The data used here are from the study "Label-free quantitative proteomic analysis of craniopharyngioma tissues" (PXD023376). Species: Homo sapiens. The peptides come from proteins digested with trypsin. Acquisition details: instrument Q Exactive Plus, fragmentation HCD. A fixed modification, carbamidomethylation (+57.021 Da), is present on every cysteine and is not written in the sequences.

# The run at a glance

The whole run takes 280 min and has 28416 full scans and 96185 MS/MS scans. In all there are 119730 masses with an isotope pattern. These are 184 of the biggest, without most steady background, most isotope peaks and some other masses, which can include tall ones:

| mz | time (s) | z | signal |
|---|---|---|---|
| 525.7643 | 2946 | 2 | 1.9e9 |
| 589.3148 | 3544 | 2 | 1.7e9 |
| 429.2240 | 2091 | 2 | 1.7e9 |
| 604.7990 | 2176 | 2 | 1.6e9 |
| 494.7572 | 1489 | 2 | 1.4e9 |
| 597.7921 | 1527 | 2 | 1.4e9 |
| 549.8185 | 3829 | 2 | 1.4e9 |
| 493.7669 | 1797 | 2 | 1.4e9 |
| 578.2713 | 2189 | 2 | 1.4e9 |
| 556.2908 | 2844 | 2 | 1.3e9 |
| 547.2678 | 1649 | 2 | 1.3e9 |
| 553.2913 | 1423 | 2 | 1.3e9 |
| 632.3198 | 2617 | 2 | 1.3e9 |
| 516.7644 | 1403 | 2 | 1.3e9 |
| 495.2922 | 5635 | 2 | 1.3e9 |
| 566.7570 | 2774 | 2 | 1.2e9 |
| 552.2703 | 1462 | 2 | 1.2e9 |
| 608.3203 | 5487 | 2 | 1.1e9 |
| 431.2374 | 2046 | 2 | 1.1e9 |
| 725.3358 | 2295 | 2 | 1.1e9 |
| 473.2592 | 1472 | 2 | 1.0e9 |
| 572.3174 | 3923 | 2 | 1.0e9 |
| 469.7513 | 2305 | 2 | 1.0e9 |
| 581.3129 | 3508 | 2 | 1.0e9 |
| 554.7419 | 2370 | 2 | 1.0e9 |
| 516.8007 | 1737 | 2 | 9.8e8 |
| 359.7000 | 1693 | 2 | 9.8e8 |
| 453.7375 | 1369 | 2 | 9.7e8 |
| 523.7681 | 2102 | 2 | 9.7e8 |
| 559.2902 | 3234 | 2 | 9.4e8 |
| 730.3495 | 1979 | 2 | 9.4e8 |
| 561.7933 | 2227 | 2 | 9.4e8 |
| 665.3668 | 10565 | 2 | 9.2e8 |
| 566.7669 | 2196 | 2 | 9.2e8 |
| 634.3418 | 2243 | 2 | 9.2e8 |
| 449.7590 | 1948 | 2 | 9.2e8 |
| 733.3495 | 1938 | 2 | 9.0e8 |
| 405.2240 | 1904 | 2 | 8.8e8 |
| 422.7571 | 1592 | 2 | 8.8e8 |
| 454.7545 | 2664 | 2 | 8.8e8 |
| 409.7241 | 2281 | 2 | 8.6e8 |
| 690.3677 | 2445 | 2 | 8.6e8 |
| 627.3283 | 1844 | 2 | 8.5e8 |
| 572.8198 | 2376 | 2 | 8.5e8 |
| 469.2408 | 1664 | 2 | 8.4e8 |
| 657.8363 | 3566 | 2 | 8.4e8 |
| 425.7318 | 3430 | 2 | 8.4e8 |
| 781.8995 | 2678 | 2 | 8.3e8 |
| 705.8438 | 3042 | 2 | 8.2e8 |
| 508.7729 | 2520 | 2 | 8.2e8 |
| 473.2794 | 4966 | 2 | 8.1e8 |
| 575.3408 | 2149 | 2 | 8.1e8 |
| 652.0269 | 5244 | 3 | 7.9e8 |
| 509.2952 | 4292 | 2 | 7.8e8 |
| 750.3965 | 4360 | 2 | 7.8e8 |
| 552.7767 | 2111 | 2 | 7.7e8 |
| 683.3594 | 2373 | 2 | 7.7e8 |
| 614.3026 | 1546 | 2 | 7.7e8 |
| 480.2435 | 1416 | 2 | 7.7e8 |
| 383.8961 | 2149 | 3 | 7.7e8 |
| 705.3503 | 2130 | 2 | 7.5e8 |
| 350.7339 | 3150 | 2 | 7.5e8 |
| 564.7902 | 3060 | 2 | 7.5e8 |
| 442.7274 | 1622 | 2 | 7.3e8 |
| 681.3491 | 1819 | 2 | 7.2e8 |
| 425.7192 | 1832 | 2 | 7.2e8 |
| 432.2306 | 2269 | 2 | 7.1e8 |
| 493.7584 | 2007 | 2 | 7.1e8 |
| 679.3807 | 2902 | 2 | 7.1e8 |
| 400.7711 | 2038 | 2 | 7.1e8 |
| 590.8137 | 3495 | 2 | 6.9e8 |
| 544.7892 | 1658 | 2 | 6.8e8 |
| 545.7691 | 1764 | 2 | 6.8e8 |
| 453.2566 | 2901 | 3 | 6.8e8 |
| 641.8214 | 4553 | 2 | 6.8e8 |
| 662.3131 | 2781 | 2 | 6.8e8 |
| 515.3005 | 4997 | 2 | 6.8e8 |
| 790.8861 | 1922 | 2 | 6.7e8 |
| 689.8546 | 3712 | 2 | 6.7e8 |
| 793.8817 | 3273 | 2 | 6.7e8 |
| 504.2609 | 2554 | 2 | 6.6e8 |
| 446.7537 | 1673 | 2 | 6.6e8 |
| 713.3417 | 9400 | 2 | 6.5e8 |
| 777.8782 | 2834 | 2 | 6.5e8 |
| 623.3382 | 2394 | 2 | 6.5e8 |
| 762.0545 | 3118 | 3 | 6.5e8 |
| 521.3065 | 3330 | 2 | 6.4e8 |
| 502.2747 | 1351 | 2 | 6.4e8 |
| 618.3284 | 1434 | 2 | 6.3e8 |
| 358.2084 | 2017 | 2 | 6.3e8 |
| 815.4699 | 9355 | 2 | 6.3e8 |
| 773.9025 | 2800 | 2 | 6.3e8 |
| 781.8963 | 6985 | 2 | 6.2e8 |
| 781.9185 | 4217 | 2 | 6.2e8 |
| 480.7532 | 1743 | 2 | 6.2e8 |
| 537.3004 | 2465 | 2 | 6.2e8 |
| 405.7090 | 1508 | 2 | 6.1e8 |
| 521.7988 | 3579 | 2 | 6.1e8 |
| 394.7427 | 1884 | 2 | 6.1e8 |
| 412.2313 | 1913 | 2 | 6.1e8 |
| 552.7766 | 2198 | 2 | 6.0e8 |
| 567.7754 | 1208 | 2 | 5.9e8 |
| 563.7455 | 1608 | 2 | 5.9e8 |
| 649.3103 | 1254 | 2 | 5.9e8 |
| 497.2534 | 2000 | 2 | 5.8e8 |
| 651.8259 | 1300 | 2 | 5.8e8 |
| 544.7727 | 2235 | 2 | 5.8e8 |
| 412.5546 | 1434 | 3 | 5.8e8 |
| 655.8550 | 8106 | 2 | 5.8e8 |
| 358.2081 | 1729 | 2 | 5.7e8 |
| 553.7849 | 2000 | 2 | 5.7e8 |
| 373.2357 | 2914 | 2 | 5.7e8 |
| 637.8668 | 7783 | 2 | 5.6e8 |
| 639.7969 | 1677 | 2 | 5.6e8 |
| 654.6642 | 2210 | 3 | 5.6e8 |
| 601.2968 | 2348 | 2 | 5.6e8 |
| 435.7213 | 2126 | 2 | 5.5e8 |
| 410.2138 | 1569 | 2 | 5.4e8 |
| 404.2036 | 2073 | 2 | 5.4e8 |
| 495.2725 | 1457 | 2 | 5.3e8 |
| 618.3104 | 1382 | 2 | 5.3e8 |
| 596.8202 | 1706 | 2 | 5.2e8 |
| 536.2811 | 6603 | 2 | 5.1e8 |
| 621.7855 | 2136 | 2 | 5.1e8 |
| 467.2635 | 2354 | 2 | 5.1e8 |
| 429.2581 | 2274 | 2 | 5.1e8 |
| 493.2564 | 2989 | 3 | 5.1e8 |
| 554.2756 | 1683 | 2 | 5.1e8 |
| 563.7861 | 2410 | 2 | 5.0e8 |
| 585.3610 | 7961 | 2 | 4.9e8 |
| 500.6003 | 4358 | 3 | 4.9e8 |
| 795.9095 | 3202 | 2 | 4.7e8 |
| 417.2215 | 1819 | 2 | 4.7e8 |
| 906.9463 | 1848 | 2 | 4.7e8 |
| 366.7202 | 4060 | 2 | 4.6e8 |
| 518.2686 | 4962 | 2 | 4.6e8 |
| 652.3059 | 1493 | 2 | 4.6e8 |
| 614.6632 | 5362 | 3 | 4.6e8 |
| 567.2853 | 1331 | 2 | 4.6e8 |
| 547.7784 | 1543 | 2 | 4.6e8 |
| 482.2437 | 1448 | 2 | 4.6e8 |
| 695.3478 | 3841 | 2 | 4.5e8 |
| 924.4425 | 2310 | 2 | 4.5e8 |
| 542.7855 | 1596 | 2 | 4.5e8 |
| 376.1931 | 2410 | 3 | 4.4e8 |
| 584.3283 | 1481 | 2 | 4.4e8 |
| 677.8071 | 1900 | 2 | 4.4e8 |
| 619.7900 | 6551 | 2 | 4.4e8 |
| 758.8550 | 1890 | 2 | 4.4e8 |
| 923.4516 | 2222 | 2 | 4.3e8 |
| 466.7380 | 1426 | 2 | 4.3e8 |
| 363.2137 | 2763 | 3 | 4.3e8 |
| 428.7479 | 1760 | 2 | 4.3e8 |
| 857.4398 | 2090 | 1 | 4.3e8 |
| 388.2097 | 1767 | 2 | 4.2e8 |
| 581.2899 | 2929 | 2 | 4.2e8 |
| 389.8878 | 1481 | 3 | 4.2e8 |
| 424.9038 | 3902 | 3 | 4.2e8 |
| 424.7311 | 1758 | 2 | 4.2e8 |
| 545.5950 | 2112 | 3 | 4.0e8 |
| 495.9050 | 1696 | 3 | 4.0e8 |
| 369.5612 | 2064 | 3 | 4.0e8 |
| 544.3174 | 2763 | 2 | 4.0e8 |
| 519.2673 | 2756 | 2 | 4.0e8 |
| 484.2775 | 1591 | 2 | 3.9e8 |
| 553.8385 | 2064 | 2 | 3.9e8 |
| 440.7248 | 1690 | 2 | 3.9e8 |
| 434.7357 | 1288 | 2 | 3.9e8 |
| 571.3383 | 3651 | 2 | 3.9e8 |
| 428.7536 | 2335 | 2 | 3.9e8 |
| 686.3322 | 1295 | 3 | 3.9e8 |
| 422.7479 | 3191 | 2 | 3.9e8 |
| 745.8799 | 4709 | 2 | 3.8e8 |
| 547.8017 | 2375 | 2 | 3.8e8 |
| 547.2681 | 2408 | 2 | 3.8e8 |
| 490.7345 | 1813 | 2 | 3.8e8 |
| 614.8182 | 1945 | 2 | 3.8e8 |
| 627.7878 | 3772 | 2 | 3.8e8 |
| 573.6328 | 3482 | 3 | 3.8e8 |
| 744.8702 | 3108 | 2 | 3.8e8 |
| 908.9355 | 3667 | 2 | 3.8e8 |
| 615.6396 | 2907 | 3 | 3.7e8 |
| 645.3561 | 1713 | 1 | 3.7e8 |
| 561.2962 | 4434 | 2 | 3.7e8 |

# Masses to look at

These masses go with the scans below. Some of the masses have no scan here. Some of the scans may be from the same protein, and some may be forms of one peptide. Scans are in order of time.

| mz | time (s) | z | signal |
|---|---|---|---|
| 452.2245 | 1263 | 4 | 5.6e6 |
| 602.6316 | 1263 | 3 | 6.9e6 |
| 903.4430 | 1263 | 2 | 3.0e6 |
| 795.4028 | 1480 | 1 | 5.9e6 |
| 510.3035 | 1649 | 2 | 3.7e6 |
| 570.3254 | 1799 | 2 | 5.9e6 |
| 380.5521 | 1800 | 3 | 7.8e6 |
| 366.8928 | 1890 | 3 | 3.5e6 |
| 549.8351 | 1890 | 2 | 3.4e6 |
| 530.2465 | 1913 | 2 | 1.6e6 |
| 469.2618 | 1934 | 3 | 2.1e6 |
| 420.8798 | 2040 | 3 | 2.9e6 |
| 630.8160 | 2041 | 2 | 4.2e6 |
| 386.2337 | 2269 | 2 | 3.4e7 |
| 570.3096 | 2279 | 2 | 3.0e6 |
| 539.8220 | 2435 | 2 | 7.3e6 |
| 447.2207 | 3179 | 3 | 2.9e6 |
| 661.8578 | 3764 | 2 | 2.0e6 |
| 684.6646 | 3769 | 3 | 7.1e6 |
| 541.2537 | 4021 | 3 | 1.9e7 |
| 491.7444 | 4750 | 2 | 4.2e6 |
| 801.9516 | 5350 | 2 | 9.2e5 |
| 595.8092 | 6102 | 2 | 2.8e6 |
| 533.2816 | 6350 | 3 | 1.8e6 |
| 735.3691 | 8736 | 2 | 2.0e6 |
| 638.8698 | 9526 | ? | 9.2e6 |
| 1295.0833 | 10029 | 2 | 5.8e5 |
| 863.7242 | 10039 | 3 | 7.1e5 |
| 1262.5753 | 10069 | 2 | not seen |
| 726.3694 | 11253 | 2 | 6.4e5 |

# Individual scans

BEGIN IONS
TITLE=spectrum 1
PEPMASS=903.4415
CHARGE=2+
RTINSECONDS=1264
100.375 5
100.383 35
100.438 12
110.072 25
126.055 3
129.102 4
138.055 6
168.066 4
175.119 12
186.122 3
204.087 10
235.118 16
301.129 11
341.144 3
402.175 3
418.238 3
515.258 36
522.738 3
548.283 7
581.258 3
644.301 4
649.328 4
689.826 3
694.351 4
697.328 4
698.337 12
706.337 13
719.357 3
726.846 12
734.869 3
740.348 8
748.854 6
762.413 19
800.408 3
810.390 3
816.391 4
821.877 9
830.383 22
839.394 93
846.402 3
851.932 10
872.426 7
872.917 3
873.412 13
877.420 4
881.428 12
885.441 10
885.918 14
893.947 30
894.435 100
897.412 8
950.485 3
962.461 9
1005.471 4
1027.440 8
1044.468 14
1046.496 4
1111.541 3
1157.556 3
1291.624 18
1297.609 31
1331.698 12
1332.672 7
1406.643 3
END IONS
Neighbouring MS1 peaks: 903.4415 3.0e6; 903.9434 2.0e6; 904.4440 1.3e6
Interpreted peaks:
Imm-H 110.072
y1-H2O 129.102
int. HTY 402.175
b5 515.258
b9 2+ 522.738
y4 548.283
b6 644.301
y5 649.328
b12-NH3 2+ 689.826
b12 2+ 698.337
b13-NH3 2+ 740.348
b13 2+ 748.854
y6 762.413
b7 800.408
y13 2+ 810.390
b14-NH3 2+ 821.877
b14 2+ 830.383
parent-H2O 2+ 894.435
b9-NH3 1027.440
b9 1044.468
b10 1157.556
y10 1291.624
y11 1406.643
Proposed peptide: SVGRDEREDITHTYK
Match confidence: confident
From: Protein-glutamine gamma-glutamyltransferase 2 (TGM2, P21980)

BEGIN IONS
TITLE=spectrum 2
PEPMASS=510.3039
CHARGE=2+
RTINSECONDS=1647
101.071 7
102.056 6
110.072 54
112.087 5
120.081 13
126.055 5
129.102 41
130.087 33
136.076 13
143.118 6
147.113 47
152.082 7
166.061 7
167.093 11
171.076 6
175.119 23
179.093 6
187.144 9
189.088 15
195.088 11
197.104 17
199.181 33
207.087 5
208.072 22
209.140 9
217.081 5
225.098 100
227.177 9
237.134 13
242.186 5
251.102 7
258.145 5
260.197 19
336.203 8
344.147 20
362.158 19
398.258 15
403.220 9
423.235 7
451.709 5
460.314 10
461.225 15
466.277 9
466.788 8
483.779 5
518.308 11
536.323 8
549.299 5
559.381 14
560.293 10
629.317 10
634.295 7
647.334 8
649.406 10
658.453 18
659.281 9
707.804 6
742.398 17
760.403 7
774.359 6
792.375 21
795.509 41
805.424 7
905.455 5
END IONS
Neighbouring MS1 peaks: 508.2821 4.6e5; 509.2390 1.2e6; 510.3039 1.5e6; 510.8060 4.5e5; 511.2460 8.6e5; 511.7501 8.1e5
Interpreted peaks:
Imm-H 110.072
y1-H2O 129.102
y1-NH3 130.087
y1 147.113
a2 197.104
int. LL-CO 199.181
b2-H2O 207.087
int. HV-CO 209.140
b2 225.098
int. LL 227.177
int. HV 237.134
y2-H2O 242.186
y2 260.197
int. HVV 336.203
b3-H2O 344.147
b3 362.158
y7 2+ 398.258
int. HVVS 423.235
y4 460.314
b4 461.225
y8 2+ 466.788
y5 559.381
b5 560.293
b6-H2O 629.317
y6 658.453
b7-H2O 742.398
b7 760.403
y7 795.509
Proposed peptide: SHHVVSLLK
Match confidence: confident
From: Long-chain fatty acid transport protein 6 (SLC27A6, Q9Y2P4)

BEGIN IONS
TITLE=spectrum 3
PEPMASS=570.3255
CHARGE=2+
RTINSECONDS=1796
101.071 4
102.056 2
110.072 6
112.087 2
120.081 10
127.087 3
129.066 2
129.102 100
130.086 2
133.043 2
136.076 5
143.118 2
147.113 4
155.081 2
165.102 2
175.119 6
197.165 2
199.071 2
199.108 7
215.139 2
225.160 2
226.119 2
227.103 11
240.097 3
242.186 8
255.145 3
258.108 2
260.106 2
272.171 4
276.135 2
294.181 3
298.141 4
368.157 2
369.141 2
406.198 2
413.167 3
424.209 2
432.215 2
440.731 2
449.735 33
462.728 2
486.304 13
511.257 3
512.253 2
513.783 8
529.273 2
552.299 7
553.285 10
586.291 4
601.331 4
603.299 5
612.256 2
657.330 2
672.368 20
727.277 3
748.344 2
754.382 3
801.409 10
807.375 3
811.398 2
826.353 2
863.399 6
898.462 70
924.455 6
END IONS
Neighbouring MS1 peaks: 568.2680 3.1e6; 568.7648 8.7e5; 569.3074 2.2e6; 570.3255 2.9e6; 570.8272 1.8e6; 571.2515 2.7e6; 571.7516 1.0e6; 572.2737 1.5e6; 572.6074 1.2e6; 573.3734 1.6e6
Interpreted peaks:
Imm-E 102.056
Imm-R-NH3 112.087
y1 175.119
int. PE-CO 199.108
int. TL 215.139
b2-NH3 225.160
int. PE 227.103
b2 242.186
y2-NH3 255.145
y2 272.171
int. PEA 298.141
int. PEAD 413.167
y8-H2O 2+ 440.731
y8 2+ 449.735
y4 486.304
y9 2+ 513.783
y5 601.331
y6 672.368
y7 801.409
y8 898.462
Proposed peptide: LKPEADTLPR
Match confidence: confident
From: Hepatic and glial cell adhesion molecule (HEPACAM, Q14CZ8)

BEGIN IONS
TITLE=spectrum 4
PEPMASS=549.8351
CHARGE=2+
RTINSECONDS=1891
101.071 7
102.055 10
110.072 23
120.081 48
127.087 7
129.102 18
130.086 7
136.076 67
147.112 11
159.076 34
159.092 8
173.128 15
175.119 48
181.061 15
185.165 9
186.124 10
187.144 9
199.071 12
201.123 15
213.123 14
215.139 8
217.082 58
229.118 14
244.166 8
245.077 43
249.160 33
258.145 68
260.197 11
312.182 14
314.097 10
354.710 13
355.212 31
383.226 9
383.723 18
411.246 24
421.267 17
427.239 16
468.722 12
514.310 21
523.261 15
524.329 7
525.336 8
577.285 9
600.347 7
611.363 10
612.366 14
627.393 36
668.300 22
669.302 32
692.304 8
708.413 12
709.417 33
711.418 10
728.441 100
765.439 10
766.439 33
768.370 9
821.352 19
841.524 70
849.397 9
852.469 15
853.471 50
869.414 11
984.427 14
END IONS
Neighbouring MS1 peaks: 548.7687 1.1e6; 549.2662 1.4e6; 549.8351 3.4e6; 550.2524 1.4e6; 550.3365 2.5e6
Interpreted peaks:
y1-H2O 129.102
y1-NH3 130.086
y1 147.112
b2 159.076
y2 244.166
b3 258.145
y7 2+ 421.267
y4 514.310
y5 627.393
y6-NH3 711.418
y6 728.441
y7 841.524
Proposed peptide: TGVITLNRPK
Match confidence: confident
From: 3-hydroxyisobutyryl-CoA hydrolase, mitochondrial (HIBCH, Q6NVY1)

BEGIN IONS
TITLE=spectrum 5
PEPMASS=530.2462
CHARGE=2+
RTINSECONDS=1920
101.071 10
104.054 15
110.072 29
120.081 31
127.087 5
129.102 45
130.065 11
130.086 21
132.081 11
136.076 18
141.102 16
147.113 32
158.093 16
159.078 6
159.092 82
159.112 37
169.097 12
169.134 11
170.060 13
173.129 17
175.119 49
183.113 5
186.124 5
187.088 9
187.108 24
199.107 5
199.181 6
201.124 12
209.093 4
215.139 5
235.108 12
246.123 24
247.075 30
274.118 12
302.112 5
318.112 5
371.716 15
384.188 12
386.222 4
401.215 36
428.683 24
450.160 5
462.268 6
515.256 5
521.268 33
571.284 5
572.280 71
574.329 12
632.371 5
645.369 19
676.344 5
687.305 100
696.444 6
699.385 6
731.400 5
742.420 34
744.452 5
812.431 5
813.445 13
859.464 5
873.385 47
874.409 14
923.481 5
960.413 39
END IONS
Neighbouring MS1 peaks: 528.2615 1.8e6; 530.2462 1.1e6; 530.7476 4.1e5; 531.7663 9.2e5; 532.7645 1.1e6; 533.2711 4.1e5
Interpreted peaks:
y1-NH3 158.093
Imm-W 159.092
a2 159.112
b2-H2O 169.097
y1 175.119
b2 187.108
int. SW-CO 246.123
int. SW 274.118
int. WD 302.112
y3-NH3 384.188
y3 401.215
y7-NH3 2+ 428.683
y4 515.256
y5 572.280
y6 687.305
y7 873.385
y8 960.413
Proposed peptide: VSWDGNPER
Match confidence: confident
From: Myelin protein zero-like protein 2 (MPZL2, O60487)

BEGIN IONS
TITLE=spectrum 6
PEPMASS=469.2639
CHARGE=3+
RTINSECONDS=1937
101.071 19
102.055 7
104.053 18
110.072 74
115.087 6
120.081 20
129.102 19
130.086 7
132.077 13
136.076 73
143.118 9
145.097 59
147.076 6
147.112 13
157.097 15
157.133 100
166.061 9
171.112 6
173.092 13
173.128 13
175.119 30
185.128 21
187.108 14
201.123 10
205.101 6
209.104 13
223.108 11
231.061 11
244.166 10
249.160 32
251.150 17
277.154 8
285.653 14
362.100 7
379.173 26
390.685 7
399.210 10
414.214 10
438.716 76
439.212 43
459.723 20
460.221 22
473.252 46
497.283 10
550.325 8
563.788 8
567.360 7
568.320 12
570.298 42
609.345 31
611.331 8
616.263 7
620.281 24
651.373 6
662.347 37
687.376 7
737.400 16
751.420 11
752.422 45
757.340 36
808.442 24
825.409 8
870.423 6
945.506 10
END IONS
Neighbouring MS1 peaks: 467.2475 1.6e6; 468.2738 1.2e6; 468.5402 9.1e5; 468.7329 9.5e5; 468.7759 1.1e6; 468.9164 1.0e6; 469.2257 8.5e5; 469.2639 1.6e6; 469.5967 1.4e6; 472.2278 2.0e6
Interpreted peaks:
Imm-Q 101.071
Imm-H 110.072
Imm-Y 136.076
a2 157.133
y1 175.119
b2 185.128
y3 399.210
int. YIH 414.214
y8 2+ 473.252
y5 609.345
y10 2+ 611.331
y6 737.400
y7 808.442
y8 945.506
Proposed peptide: ALYIHAQPLHSR
Match confidence: confident
From: Caspase recruitment domain-containing protein 19 (CARD19, Q96LW7)

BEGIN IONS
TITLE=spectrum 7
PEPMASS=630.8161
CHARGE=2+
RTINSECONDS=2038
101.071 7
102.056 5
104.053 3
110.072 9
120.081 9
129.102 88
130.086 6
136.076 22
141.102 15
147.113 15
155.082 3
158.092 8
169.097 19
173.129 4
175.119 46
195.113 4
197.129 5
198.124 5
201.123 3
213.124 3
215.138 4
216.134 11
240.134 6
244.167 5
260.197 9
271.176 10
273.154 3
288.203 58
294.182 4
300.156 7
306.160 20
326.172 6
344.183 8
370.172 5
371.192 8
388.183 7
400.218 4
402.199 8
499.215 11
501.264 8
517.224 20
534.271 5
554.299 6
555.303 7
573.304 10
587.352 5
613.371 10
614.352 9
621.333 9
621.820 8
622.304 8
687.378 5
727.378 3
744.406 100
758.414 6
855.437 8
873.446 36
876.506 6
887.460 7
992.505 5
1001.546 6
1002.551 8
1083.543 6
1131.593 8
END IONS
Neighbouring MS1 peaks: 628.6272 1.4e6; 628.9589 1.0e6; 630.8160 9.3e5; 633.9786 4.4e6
Interpreted peaks:
Imm-E 102.056
Imm-M 104.053
y1-NH3 158.092
y1 175.119
int. GSK 273.154
y2 306.160
b4-H2O 370.172
b4 388.183
int. GSKE 402.199
b5-H2O 499.215
b5 517.224
y4 534.271
y10 2+ 573.304
parent-NH3 2+ 622.304
y6-NH3 727.378
y6 744.406
y7-H2O 855.437
y7 873.446
y8 1001.546
y8 isotope 1002.551
Proposed peptide: DGSKEPIVEMR
Match confidence: confident
From: Neural cell adhesion molecule 2 (NCAM2, O15394)

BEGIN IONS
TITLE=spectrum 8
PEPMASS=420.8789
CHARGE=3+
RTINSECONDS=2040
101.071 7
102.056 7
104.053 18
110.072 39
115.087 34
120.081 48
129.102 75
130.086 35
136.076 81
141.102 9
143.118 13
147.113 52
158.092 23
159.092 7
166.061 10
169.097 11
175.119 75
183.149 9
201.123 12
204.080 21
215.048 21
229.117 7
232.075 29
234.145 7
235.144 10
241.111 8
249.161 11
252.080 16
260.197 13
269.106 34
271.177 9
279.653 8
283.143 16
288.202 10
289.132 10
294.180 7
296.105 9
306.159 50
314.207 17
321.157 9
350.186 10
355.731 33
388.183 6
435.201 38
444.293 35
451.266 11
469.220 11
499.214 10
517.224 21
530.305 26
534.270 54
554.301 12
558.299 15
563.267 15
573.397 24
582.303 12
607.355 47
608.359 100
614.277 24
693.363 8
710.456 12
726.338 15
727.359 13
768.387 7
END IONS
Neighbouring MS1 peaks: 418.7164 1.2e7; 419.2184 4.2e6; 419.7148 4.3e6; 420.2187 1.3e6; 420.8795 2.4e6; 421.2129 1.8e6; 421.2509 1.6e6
The same neutral mass as scan 7, at another charge and at about the same time. Shared peaks include that scan's b4, b5, y1, y2 and y4.
Interpreted peaks:
Imm-E 102.056
Imm-M 104.053
y1-NH3 158.092
y1 175.119
y2-NH3 289.132
y2 306.159
b4 388.183
y3 435.201
b5-H2O 499.214
b5 517.224
y4 534.270
b6 614.277
b7 727.359
Proposed peptide: DGSKEPIVEMR
Match confidence: confident
From: Neural cell adhesion molecule 2 (NCAM2, O15394)
Further peaks fit a co-eluting peptide: MHSLLIK [z=2] - y1 147.113, y2 260.197, b2 269.106, b4 469.220, y5 573.397, b5 582.303, y6 710.456

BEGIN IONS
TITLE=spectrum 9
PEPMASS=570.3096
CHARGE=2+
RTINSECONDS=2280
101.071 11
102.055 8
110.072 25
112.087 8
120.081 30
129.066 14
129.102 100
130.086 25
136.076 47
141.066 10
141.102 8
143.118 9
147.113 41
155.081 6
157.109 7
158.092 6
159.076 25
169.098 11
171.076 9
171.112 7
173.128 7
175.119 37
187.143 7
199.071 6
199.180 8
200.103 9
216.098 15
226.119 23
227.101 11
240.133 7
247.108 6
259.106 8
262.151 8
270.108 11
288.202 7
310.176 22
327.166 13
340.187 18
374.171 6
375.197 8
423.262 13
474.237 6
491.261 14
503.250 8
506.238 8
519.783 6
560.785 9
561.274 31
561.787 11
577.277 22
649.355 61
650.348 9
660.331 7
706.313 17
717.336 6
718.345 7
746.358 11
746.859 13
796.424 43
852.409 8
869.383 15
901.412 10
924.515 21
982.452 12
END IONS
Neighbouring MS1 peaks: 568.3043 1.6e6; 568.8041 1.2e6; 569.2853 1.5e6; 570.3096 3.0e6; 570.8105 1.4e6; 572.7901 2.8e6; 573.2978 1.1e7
Interpreted peaks:
Imm-E 102.055
Imm-F 120.081
y1-H2O 129.102
y1-NH3 130.086
Imm-Y 136.076
y1 147.113
b2-NH3 199.071
b2 216.098
y2 310.176
b3-NH3 327.166
int. PEL 340.187
int. FPE 374.171
y3 423.262
b4-NH3 474.237
b4 491.261
int. PELY 503.250
y8 2+ 519.783
y5 649.355
y6 796.424
y7 924.515
Proposed peptide: TNKFPELYK
Match confidence: confident
From: ABC-type organic anion transporter ABCA8 (ABCA8, O94911)

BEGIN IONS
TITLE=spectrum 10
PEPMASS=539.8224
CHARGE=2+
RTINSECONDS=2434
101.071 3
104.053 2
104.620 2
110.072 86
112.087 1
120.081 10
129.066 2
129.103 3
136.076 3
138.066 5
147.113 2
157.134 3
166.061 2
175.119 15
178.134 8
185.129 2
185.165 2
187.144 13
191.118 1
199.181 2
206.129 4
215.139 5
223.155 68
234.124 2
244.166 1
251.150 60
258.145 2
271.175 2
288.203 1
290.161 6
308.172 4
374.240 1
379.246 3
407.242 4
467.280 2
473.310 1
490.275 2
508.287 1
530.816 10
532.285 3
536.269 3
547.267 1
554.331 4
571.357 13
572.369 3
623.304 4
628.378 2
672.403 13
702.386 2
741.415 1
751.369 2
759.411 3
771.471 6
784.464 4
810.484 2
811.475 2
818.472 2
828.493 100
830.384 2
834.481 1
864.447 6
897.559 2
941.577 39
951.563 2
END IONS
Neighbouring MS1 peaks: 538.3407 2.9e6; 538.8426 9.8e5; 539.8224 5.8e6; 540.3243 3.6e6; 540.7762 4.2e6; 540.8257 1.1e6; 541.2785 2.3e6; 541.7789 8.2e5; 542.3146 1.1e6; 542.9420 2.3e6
Interpreted peaks:
Imm-H 110.072
Imm-R-NH3 112.087
y1 175.119
a2 223.155
b2 251.150
int. GVT 258.145
y2-NH3 271.175
y2 288.203
b3-H2O 290.161
b3 308.172
a4 379.246
b4 407.242
b5-H2O 490.275
b5 508.287
parent-H2O 2+ 530.816
y5-NH3 554.331
y5 571.357
y6 672.403
y7 771.471
y8-H2O 810.484
y8-NH3 811.475
y8 828.493
y9 941.577
Proposed peptide: HLGVTPSVIR
Match confidence: confident
From: Tripeptidyl-peptidase 1 (TPP1, O14773)

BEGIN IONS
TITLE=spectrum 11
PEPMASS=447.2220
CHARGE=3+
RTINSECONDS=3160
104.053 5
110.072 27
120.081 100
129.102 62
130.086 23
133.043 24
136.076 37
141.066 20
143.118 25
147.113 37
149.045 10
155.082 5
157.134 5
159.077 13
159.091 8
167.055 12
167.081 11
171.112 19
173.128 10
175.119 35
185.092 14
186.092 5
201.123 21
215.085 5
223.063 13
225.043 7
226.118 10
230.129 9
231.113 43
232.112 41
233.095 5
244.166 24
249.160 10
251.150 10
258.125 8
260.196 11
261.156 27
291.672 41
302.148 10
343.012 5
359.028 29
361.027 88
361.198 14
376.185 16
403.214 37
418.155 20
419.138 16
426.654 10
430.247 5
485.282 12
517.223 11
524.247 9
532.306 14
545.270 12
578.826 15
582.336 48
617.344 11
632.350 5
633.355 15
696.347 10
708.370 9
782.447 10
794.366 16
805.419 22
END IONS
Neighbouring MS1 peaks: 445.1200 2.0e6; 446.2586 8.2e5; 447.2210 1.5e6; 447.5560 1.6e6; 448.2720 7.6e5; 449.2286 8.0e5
Interpreted peaks:
Imm-F 120.081
y1-H2O 129.102
y1-NH3 130.086
Imm-C(cam) 133.043
y1 147.113
b2-H2O 258.125
y2 261.156
int. PGF 302.148
y3 376.185
y7 2+ 403.214
b3-H2O 418.155
b3-NH3 419.138
int. PGFK 430.247
b4-H2O 517.223
y9-NH3 2+ 524.247
int. PGFKN[Deamidated] 545.270
y6 708.370
y7 805.419
Proposed peptide: QFCVPGFKN[Deamidated]NK
Match confidence: fairly confident
Also possible: QFCVPGFKNN[Deamidated]K [doubtful]
The peaks do not settle the modification site.
From: Choline transporter-like protein 2 (SLC44A2, Q8IWA5)

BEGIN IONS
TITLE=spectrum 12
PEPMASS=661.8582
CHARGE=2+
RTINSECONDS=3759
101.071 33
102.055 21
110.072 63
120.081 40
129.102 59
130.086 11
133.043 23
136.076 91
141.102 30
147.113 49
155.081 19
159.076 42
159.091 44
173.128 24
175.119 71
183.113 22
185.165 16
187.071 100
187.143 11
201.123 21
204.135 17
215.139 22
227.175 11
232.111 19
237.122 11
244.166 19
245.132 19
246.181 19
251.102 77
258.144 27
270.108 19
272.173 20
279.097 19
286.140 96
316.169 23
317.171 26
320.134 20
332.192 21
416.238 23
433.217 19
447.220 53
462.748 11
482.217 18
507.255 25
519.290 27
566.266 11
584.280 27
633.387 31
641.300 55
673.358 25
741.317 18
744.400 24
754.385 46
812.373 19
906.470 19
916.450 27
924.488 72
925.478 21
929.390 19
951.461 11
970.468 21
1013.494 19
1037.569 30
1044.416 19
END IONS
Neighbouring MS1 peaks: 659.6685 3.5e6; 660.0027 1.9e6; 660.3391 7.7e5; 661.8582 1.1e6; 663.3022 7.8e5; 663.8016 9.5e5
Interpreted peaks:
Imm-E 102.055
Imm-H 110.072
y1-H2O 129.102
y1-NH3 130.086
y1 147.113
a2 159.076
b2 187.071
y2 204.135
a3 258.144
b3 286.140
y4 332.192
y5 447.220
y10 2+ 462.748
y11 2+ 519.290
y6 584.280
y7 641.300
y8 754.385
y10 924.488
y11 1037.569
Proposed peptide: GEVLGLLGHN[Deamidated]GAGK
Match confidence: fairly confident
From: ABC-type organic anion transporter ABCA8 (ABCA8, O94911) (or a close relative)

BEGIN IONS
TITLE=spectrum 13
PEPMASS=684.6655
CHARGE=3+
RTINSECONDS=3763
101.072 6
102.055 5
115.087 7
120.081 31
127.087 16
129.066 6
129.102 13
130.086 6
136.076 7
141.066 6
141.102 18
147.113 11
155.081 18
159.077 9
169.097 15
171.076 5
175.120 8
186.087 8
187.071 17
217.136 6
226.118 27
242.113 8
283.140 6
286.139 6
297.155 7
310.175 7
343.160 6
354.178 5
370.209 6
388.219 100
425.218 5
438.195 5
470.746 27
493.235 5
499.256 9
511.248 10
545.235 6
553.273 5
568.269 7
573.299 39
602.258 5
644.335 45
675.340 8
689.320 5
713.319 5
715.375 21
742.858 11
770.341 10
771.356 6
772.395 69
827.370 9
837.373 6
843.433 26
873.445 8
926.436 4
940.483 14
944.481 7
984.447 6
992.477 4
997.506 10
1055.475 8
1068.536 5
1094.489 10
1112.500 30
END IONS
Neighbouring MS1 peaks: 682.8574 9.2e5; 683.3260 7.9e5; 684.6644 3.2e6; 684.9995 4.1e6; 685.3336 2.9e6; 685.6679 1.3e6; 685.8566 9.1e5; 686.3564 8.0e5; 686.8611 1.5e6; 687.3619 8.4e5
Interpreted peaks:
a1 101.072
y1 175.120
b2 186.087
Proposed peptide: QGAQWAALCDSSSARSSLR with an M+1 precursor
Match confidence: doubtful
Also possible: DGLGSDNIGSRMLQAM[Oxidation]GWK [doubtful]
Another sequence also explains some of the peaks.
From: T-cell surface glycoprotein CD5 (CD5, P06127), if the peptide is right

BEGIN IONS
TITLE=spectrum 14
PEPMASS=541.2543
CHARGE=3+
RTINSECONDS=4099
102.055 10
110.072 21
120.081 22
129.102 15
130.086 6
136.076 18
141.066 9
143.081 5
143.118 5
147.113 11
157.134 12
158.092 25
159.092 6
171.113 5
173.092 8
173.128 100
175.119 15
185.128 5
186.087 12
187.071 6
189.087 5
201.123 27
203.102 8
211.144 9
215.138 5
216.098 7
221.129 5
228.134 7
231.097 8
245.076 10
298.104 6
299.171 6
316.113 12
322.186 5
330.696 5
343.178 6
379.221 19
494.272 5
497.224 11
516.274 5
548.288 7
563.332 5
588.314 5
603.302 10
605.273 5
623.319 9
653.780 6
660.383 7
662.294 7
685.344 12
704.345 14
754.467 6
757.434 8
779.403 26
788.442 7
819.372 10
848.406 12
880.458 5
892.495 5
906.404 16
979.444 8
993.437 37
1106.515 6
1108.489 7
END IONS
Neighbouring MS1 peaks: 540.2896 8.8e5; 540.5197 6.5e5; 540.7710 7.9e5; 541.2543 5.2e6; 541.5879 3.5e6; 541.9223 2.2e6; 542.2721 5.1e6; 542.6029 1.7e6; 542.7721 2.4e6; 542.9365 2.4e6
Interpreted peaks:
Imm-E 102.055
Imm-H 110.072
Imm-Y 136.076
a2 158.092
y1 175.119
b2 186.087
b3 299.171
y5 2+ 343.178
y4 548.288
y9 2+ 605.273
y10-NH3 2+ 653.780
y10 2+ 662.294
y5 685.344
y6 848.406
y7 979.444
y8 1108.489
Proposed peptide: NAINTEMYHEIMR
Match confidence: doubtful
Also possible: SLEDALSSDTSGHFR [doubtful]; TSKQTQEATNDQN[Deamidated]R [doubtful]; TSKQTQEATN[Deamidated]DQNR [doubtful]

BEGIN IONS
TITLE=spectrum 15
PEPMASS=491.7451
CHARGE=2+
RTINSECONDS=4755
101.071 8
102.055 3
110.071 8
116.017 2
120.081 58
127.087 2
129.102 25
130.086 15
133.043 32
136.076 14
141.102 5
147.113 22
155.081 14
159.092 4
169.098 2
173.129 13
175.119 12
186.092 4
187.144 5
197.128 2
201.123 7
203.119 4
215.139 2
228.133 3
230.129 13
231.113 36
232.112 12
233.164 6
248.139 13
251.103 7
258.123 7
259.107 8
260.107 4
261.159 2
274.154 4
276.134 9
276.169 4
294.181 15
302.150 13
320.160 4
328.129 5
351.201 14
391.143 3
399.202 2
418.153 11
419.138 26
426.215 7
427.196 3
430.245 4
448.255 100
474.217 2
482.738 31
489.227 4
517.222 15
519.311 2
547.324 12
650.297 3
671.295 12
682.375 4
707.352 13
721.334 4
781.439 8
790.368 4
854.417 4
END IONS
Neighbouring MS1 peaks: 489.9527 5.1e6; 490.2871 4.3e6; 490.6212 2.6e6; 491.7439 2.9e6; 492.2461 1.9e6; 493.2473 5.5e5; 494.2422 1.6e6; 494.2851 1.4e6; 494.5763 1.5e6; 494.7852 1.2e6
Compared with scan 11, this peptide measures about 357.17 Da lighter. Shared peaks include scan 11's y1. Moved by the same mass: scan 11's y6 to 351.201 (y3 here), y7 to 448.255 (y4 here).
Interpreted peaks:
a1 101.071
Imm-F 120.081
int. PG-CO 127.087
y1-H2O 129.102
y1-NH3 130.086
Imm-C(cam) 133.043
y1 147.113
int. PG 155.081
int. VP 197.128
int. CV-CO 232.112
a2 248.139
b2-H2O 258.123
b2-NH3 259.107
int. CV 260.107
b2 276.134
y2-H2O 276.169
y2 294.181
int. PGF 302.150
y3 351.201
b3-H2O 418.153
b3-NH3 419.138
y4-H2O 430.245
y4 448.255
parent-H2O 2+ 482.738
b4-H2O 517.222
y5 547.324
b6-H2O 671.295
y6 707.352
y7 854.417
Proposed peptide: QFCVPGFK
Match confidence: confident
From: Choline transporter-like protein 2 (SLC44A2, Q8IWA5)

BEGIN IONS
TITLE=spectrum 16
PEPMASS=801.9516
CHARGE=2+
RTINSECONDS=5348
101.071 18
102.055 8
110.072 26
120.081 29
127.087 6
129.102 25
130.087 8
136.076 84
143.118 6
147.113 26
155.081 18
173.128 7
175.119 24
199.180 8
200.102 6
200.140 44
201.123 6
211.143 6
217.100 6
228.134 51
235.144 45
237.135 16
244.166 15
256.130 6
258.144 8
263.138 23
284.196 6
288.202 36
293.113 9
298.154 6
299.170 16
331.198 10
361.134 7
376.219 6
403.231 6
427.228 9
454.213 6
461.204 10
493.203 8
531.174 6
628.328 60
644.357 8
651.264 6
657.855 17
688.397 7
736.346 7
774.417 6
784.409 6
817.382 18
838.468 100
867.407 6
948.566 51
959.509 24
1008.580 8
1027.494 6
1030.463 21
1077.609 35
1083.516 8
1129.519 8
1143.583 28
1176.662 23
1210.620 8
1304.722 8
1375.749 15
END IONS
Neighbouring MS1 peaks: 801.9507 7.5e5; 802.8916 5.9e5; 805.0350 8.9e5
Interpreted peaks:
Imm-Q 101.071
Imm-E 102.055
Imm-H 110.072
y1 175.119
a2 200.140
b2 228.134
y2 288.202
b3 299.170
b4 427.228
y11-NH3 2+ 644.357
y12 2+ 688.397
y8 948.566
y9 1077.609
y10 1176.662
y11 1304.722
y12 1375.749
Proposed peptide: NLAQVEPLHAEILR
Match confidence: confident
From: ABC-type organic anion transporter ABCA8 (ABCA8, O94911)

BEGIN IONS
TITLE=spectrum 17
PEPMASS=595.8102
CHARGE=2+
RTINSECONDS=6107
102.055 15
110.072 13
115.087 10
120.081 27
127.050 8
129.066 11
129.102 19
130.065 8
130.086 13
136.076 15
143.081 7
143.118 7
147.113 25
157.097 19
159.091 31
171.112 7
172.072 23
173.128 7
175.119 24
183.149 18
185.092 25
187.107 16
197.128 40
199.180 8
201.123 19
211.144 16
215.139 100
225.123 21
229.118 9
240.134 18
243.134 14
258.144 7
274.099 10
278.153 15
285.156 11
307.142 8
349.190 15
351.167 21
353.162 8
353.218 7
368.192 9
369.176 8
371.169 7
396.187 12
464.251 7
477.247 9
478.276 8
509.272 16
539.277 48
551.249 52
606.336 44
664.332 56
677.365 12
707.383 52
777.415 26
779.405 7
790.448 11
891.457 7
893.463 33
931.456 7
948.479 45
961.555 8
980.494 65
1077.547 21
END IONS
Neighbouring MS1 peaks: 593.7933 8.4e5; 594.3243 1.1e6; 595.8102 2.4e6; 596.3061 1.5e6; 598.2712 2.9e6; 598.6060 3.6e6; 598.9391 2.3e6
Interpreted peaks:
a1 102.055
y1-H2O 129.102
y1-NH3 130.086
y1 147.113
a2 215.139
b2-H2O 225.123
b2 243.134
y2 278.153
int. IGN 285.156
y3 349.190
b4-H2O 396.187
b5-H2O 509.272
y5 551.249
y6 664.332
y7 777.415
y8 891.457
y9-NH3 931.456
y9 948.479
Proposed peptide: EIGNIISDAMK
Match confidence: confident
From: 60 kDa heat shock protein, mitochondrial (HSPD1, P10809)

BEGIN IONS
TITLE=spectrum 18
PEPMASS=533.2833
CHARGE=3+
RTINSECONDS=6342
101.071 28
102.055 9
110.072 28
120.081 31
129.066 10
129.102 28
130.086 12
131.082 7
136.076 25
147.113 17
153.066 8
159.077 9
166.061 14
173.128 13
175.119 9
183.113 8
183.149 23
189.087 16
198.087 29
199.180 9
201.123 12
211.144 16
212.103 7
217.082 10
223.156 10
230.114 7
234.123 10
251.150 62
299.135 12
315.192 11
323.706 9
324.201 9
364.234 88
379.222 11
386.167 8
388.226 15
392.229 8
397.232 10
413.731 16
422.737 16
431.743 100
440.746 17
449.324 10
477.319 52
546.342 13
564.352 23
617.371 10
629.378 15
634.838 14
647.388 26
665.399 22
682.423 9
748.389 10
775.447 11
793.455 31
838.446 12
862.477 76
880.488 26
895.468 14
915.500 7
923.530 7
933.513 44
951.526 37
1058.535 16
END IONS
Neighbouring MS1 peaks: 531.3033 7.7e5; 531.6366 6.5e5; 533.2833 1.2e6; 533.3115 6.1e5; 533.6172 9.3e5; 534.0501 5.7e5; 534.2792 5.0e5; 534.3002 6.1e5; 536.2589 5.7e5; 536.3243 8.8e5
Interpreted peaks:
Imm-E 102.055
Imm-F 120.081
y1-H2O 129.102
y1-NH3 130.086
Imm-Y 136.076
y1 147.113
a2 173.128
b2-H2O 183.113
b2 201.123
y10 2+ 634.838
y7 895.468
y8 1058.535
Proposed peptide: ISEPLYFMDNLKK
Match confidence: fairly confident
From: Long-chain fatty acid transport protein 6 (SLC27A6, Q9Y2P4)

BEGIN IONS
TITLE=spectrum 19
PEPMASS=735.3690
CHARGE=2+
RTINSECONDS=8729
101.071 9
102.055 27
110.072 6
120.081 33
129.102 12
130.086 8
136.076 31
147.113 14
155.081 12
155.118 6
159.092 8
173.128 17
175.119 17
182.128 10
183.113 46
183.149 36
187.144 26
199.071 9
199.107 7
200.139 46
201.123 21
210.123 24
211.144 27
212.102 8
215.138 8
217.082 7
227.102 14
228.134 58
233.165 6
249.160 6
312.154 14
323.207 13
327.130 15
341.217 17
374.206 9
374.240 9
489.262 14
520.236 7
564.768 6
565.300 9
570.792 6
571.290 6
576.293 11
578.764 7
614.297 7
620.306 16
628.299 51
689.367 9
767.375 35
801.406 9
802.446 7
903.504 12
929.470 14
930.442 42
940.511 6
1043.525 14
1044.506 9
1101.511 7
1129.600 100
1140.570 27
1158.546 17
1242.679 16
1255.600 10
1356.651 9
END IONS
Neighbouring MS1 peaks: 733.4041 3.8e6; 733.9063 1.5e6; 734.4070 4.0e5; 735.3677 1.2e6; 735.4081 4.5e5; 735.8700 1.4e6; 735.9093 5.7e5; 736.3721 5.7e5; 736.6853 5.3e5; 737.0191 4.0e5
Relative to scan 18, this peptide measures about 128.10 Da lighter. Recurring here: scan 18's b2 and y1. Shifted by that mass, divided by the ion's charge: that scan's y7 to 767.375 (y6 here), y8 to 930.442 (y7 here), y10 2+ to 570.792 (y9 2+ here).
Interpreted peaks:
Imm-E 102.055
Imm-F 120.081
y1-H2O 129.102
y1-NH3 130.086
Imm-Y 136.076
y1 147.113
a2 173.128
b2-H2O 183.113
b2 201.123
b3-H2O 312.154
int. PLY 374.206
y3 374.240
y4 489.262
y9 2+ 570.792
y9 2+ isotope 571.290
y5 620.306
y6 767.375
y7 930.442
y8 1043.525
y9 1140.570
y11 1356.651
Proposed peptide: ISEPLYFMDNLK
Match confidence: confident
From: Long-chain fatty acid transport protein 6 (SLC27A6, Q9Y2P4)

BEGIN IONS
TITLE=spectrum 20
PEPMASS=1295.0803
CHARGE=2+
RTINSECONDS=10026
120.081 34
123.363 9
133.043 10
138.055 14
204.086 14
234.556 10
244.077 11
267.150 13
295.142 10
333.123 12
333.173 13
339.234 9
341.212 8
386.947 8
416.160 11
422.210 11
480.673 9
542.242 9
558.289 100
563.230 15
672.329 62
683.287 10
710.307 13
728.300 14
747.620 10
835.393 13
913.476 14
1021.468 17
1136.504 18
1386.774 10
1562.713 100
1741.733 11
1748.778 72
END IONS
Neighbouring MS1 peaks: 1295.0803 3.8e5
Interpreted peaks:
Imm-F 120.081
Imm-C(cam) 133.043
a2 267.150
b2 295.142
int. CTA 333.123
y3 333.173
int. PESID 542.242
y5 558.289
y6 672.329
b6-H2O 710.307
b6 728.300
y7 835.393
y8 1021.468
y9 1136.504
y13 1562.713
y15 1748.778
Proposed peptide: FFTCTAIGEPESIDWYNPQGEK
Match confidence: fairly confident
From: Neural cell adhesion molecule 2 (NCAM2, O15394)

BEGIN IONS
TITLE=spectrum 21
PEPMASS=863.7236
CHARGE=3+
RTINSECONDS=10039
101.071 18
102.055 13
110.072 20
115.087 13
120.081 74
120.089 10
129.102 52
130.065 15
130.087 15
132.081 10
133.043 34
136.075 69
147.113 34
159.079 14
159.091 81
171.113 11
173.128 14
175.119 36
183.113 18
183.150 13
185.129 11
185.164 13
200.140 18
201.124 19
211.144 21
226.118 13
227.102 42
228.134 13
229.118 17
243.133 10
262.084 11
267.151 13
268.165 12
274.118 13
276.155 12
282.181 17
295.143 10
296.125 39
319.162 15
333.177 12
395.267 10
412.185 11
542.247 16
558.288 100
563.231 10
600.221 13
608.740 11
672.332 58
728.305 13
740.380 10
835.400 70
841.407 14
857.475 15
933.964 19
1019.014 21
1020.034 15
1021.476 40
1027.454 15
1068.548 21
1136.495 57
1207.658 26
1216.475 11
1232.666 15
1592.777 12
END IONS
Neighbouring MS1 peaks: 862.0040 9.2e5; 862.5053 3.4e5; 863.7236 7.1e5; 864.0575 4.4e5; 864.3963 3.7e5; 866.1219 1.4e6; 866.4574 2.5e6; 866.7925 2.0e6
Same neutral mass as scan 20, at another charge and at about the same time. Recurring here: that scan's b2, b6, y3, y5, y6, y7, y8 and y9.
Interpreted peaks:
Imm-Q 101.071
Imm-E 102.055
Imm-F 120.081
y1-H2O 129.102
y2-NH3 2+ 130.065
y1-NH3 130.087
Imm-C(cam) 133.043
Imm-Y 136.075
y1 147.113
Imm-W 159.091
int. IG 171.113
int. SI-CO 173.128
int. SI-H2O 183.113
int. AI 185.129
int. SI 201.124
int. PQ 226.118
int. EP 227.102
int. ID 229.118
int. TC 262.084
a2 267.151
y2 276.155
b2 295.143
y3 333.177
int. PQGE 412.185
int. PESID 542.247
y5 558.288
y6 672.332
b6 728.305
y7 835.400
y8 1021.476
b9 1027.454
y9 1136.495
Proposed peptide: FFTCTAIGEPESIDWYNPQGEK
Match confidence: confident
From: Neural cell adhesion molecule 2 (NCAM2, O15394)

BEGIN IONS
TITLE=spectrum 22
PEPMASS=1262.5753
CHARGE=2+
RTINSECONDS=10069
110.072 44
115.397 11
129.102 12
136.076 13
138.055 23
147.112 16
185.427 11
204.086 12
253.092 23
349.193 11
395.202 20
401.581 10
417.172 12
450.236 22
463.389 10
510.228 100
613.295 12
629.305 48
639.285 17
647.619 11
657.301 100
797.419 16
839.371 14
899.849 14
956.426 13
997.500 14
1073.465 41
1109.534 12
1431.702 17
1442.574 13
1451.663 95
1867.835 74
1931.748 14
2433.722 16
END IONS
Interpreted peaks:
Imm-H 110.072
y1-H2O 129.102
Imm-Y 136.076
y1 147.112
int. HD 253.092
y3 349.193
b4 395.202
y4 450.236
b5 510.228
y5 613.295
a6 629.305
b6-H2O 639.285
b6 657.301
y7 797.419
b18 2+ 956.426
y9 997.500
b10 1073.465
y17 1867.835
Proposed peptide: GSIHDFPGFDPNQDAEALYTAMK
Match confidence: fairly confident
From: Annexin A6 (ANXA6, P08133)

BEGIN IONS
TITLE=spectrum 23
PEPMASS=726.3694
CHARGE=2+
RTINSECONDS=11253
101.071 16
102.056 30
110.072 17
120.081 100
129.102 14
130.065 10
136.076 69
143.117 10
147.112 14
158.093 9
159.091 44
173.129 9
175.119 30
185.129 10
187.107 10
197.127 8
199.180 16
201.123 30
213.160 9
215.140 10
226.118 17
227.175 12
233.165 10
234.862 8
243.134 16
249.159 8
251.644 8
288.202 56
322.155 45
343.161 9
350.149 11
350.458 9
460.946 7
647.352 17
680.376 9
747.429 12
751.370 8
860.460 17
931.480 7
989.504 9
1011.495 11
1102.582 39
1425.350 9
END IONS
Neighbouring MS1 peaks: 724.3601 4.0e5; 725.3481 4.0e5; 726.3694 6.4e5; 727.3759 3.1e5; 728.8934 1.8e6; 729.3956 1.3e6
Interpreted peaks:
Imm-E 102.056
Imm-F 120.081
Imm-Y 136.076
y1-NH3 158.093
Imm-W 159.091
y1 175.119
int. LE-CO 215.140
int. LE 243.134
y2 288.202
a2 322.155
int. ENV 343.161
b2 350.149
y5 647.352
y7 860.460
y8 989.504
y9 1102.582
Proposed peptide: WYLENVFPDLR
Match confidence: confident
From: Polypeptide N-acetylgalactosaminyltransferase 5 (GALNT5, Q7Z7M9)

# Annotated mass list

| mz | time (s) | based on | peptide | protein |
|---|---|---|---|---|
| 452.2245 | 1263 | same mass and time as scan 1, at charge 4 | SVGRDEREDITHTYK | TGM2 |
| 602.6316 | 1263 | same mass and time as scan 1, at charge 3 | SVGRDEREDITHTYK | TGM2 |
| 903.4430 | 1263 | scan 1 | SVGRDEREDITHTYK | TGM2 |
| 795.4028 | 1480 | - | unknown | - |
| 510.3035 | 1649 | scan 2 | SHHVVSLLK | SLC27A6 |
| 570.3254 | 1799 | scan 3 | LKPEADTLPR | HEPACAM |
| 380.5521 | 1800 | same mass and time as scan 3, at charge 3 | LKPEADTLPR | HEPACAM |
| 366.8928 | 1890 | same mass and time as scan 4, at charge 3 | TGVITLNRPK | HIBCH |
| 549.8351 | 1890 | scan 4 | TGVITLNRPK | HIBCH |
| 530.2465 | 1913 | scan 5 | VSWDGNPER | MPZL2 |
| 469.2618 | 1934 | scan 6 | ALYIHAQPLHSR | CARD19 |
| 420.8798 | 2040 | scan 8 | DGSKEPIVEMR | NCAM2 |
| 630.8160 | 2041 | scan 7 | DGSKEPIVEMR | NCAM2 |
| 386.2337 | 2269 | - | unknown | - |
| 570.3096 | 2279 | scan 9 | TNKFPELYK | ABCA8 |
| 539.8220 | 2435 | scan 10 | HLGVTPSVIR | TPP1 |
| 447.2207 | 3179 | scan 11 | QFCVPGFKN[Deamidated]NK (site uncertain) | SLC44A2 |
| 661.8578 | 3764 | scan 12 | GEVLGLLGHN[Deamidated]GAGK | ABCA8 (or a close relative) |
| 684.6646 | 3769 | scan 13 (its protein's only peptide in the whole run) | QGAQWAALCDSSSARSSLR with an M+1 precursor (only a guess) | CD5, if the peptide is right (rests on one peptide) |
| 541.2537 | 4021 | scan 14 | NAINTEMYHEIMR (only a guess) | - |
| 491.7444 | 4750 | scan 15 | QFCVPGFK | SLC44A2 |
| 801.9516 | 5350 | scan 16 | NLAQVEPLHAEILR | ABCA8 |
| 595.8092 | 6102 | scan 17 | EIGNIISDAMK | HSPD1 |
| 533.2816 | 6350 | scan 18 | ISEPLYFMDNLKK | SLC27A6 |
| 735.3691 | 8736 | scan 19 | ISEPLYFMDNLK | SLC27A6 |
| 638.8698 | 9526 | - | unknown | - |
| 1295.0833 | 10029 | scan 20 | FFTCTAIGEPESIDWYNPQGEK | NCAM2 |
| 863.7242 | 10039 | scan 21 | FFTCTAIGEPESIDWYNPQGEK | NCAM2 |
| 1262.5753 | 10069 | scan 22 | GSIHDFPGFDPNQDAEALYTAMK | ANXA6 |
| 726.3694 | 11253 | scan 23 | WYLENVFPDLR | GALNT5 |

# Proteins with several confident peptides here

- Scans 2, 18 and 19: 3 peptides of Long-chain fatty acid transport protein 6 (SLC27A6, Q9Y2P4). These scans cover residues 208-216 and 587-599 of its 619 residues.
- Scans 7, 8, 20 and 21: 2 peptides of Neural cell adhesion molecule 2 (NCAM2, O15394). These scans cover residues 39-60 and 763-773 of its 837 residues.
- Scans 9, 12 and 16: 3 peptides of ABC-type organic anion transporter ABCA8 (ABCA8, O94911). These scans cover residues 755-763, 1316-1329 and 1521-1534 of its 1621 residues. 1 of the peptides could also come from a close relative.
- Scans 11 and 15: 2 peptides of Choline transporter-like protein 2 (SLC44A2, Q8IWA5). These scans cover residues 137-147 of its 706 residues.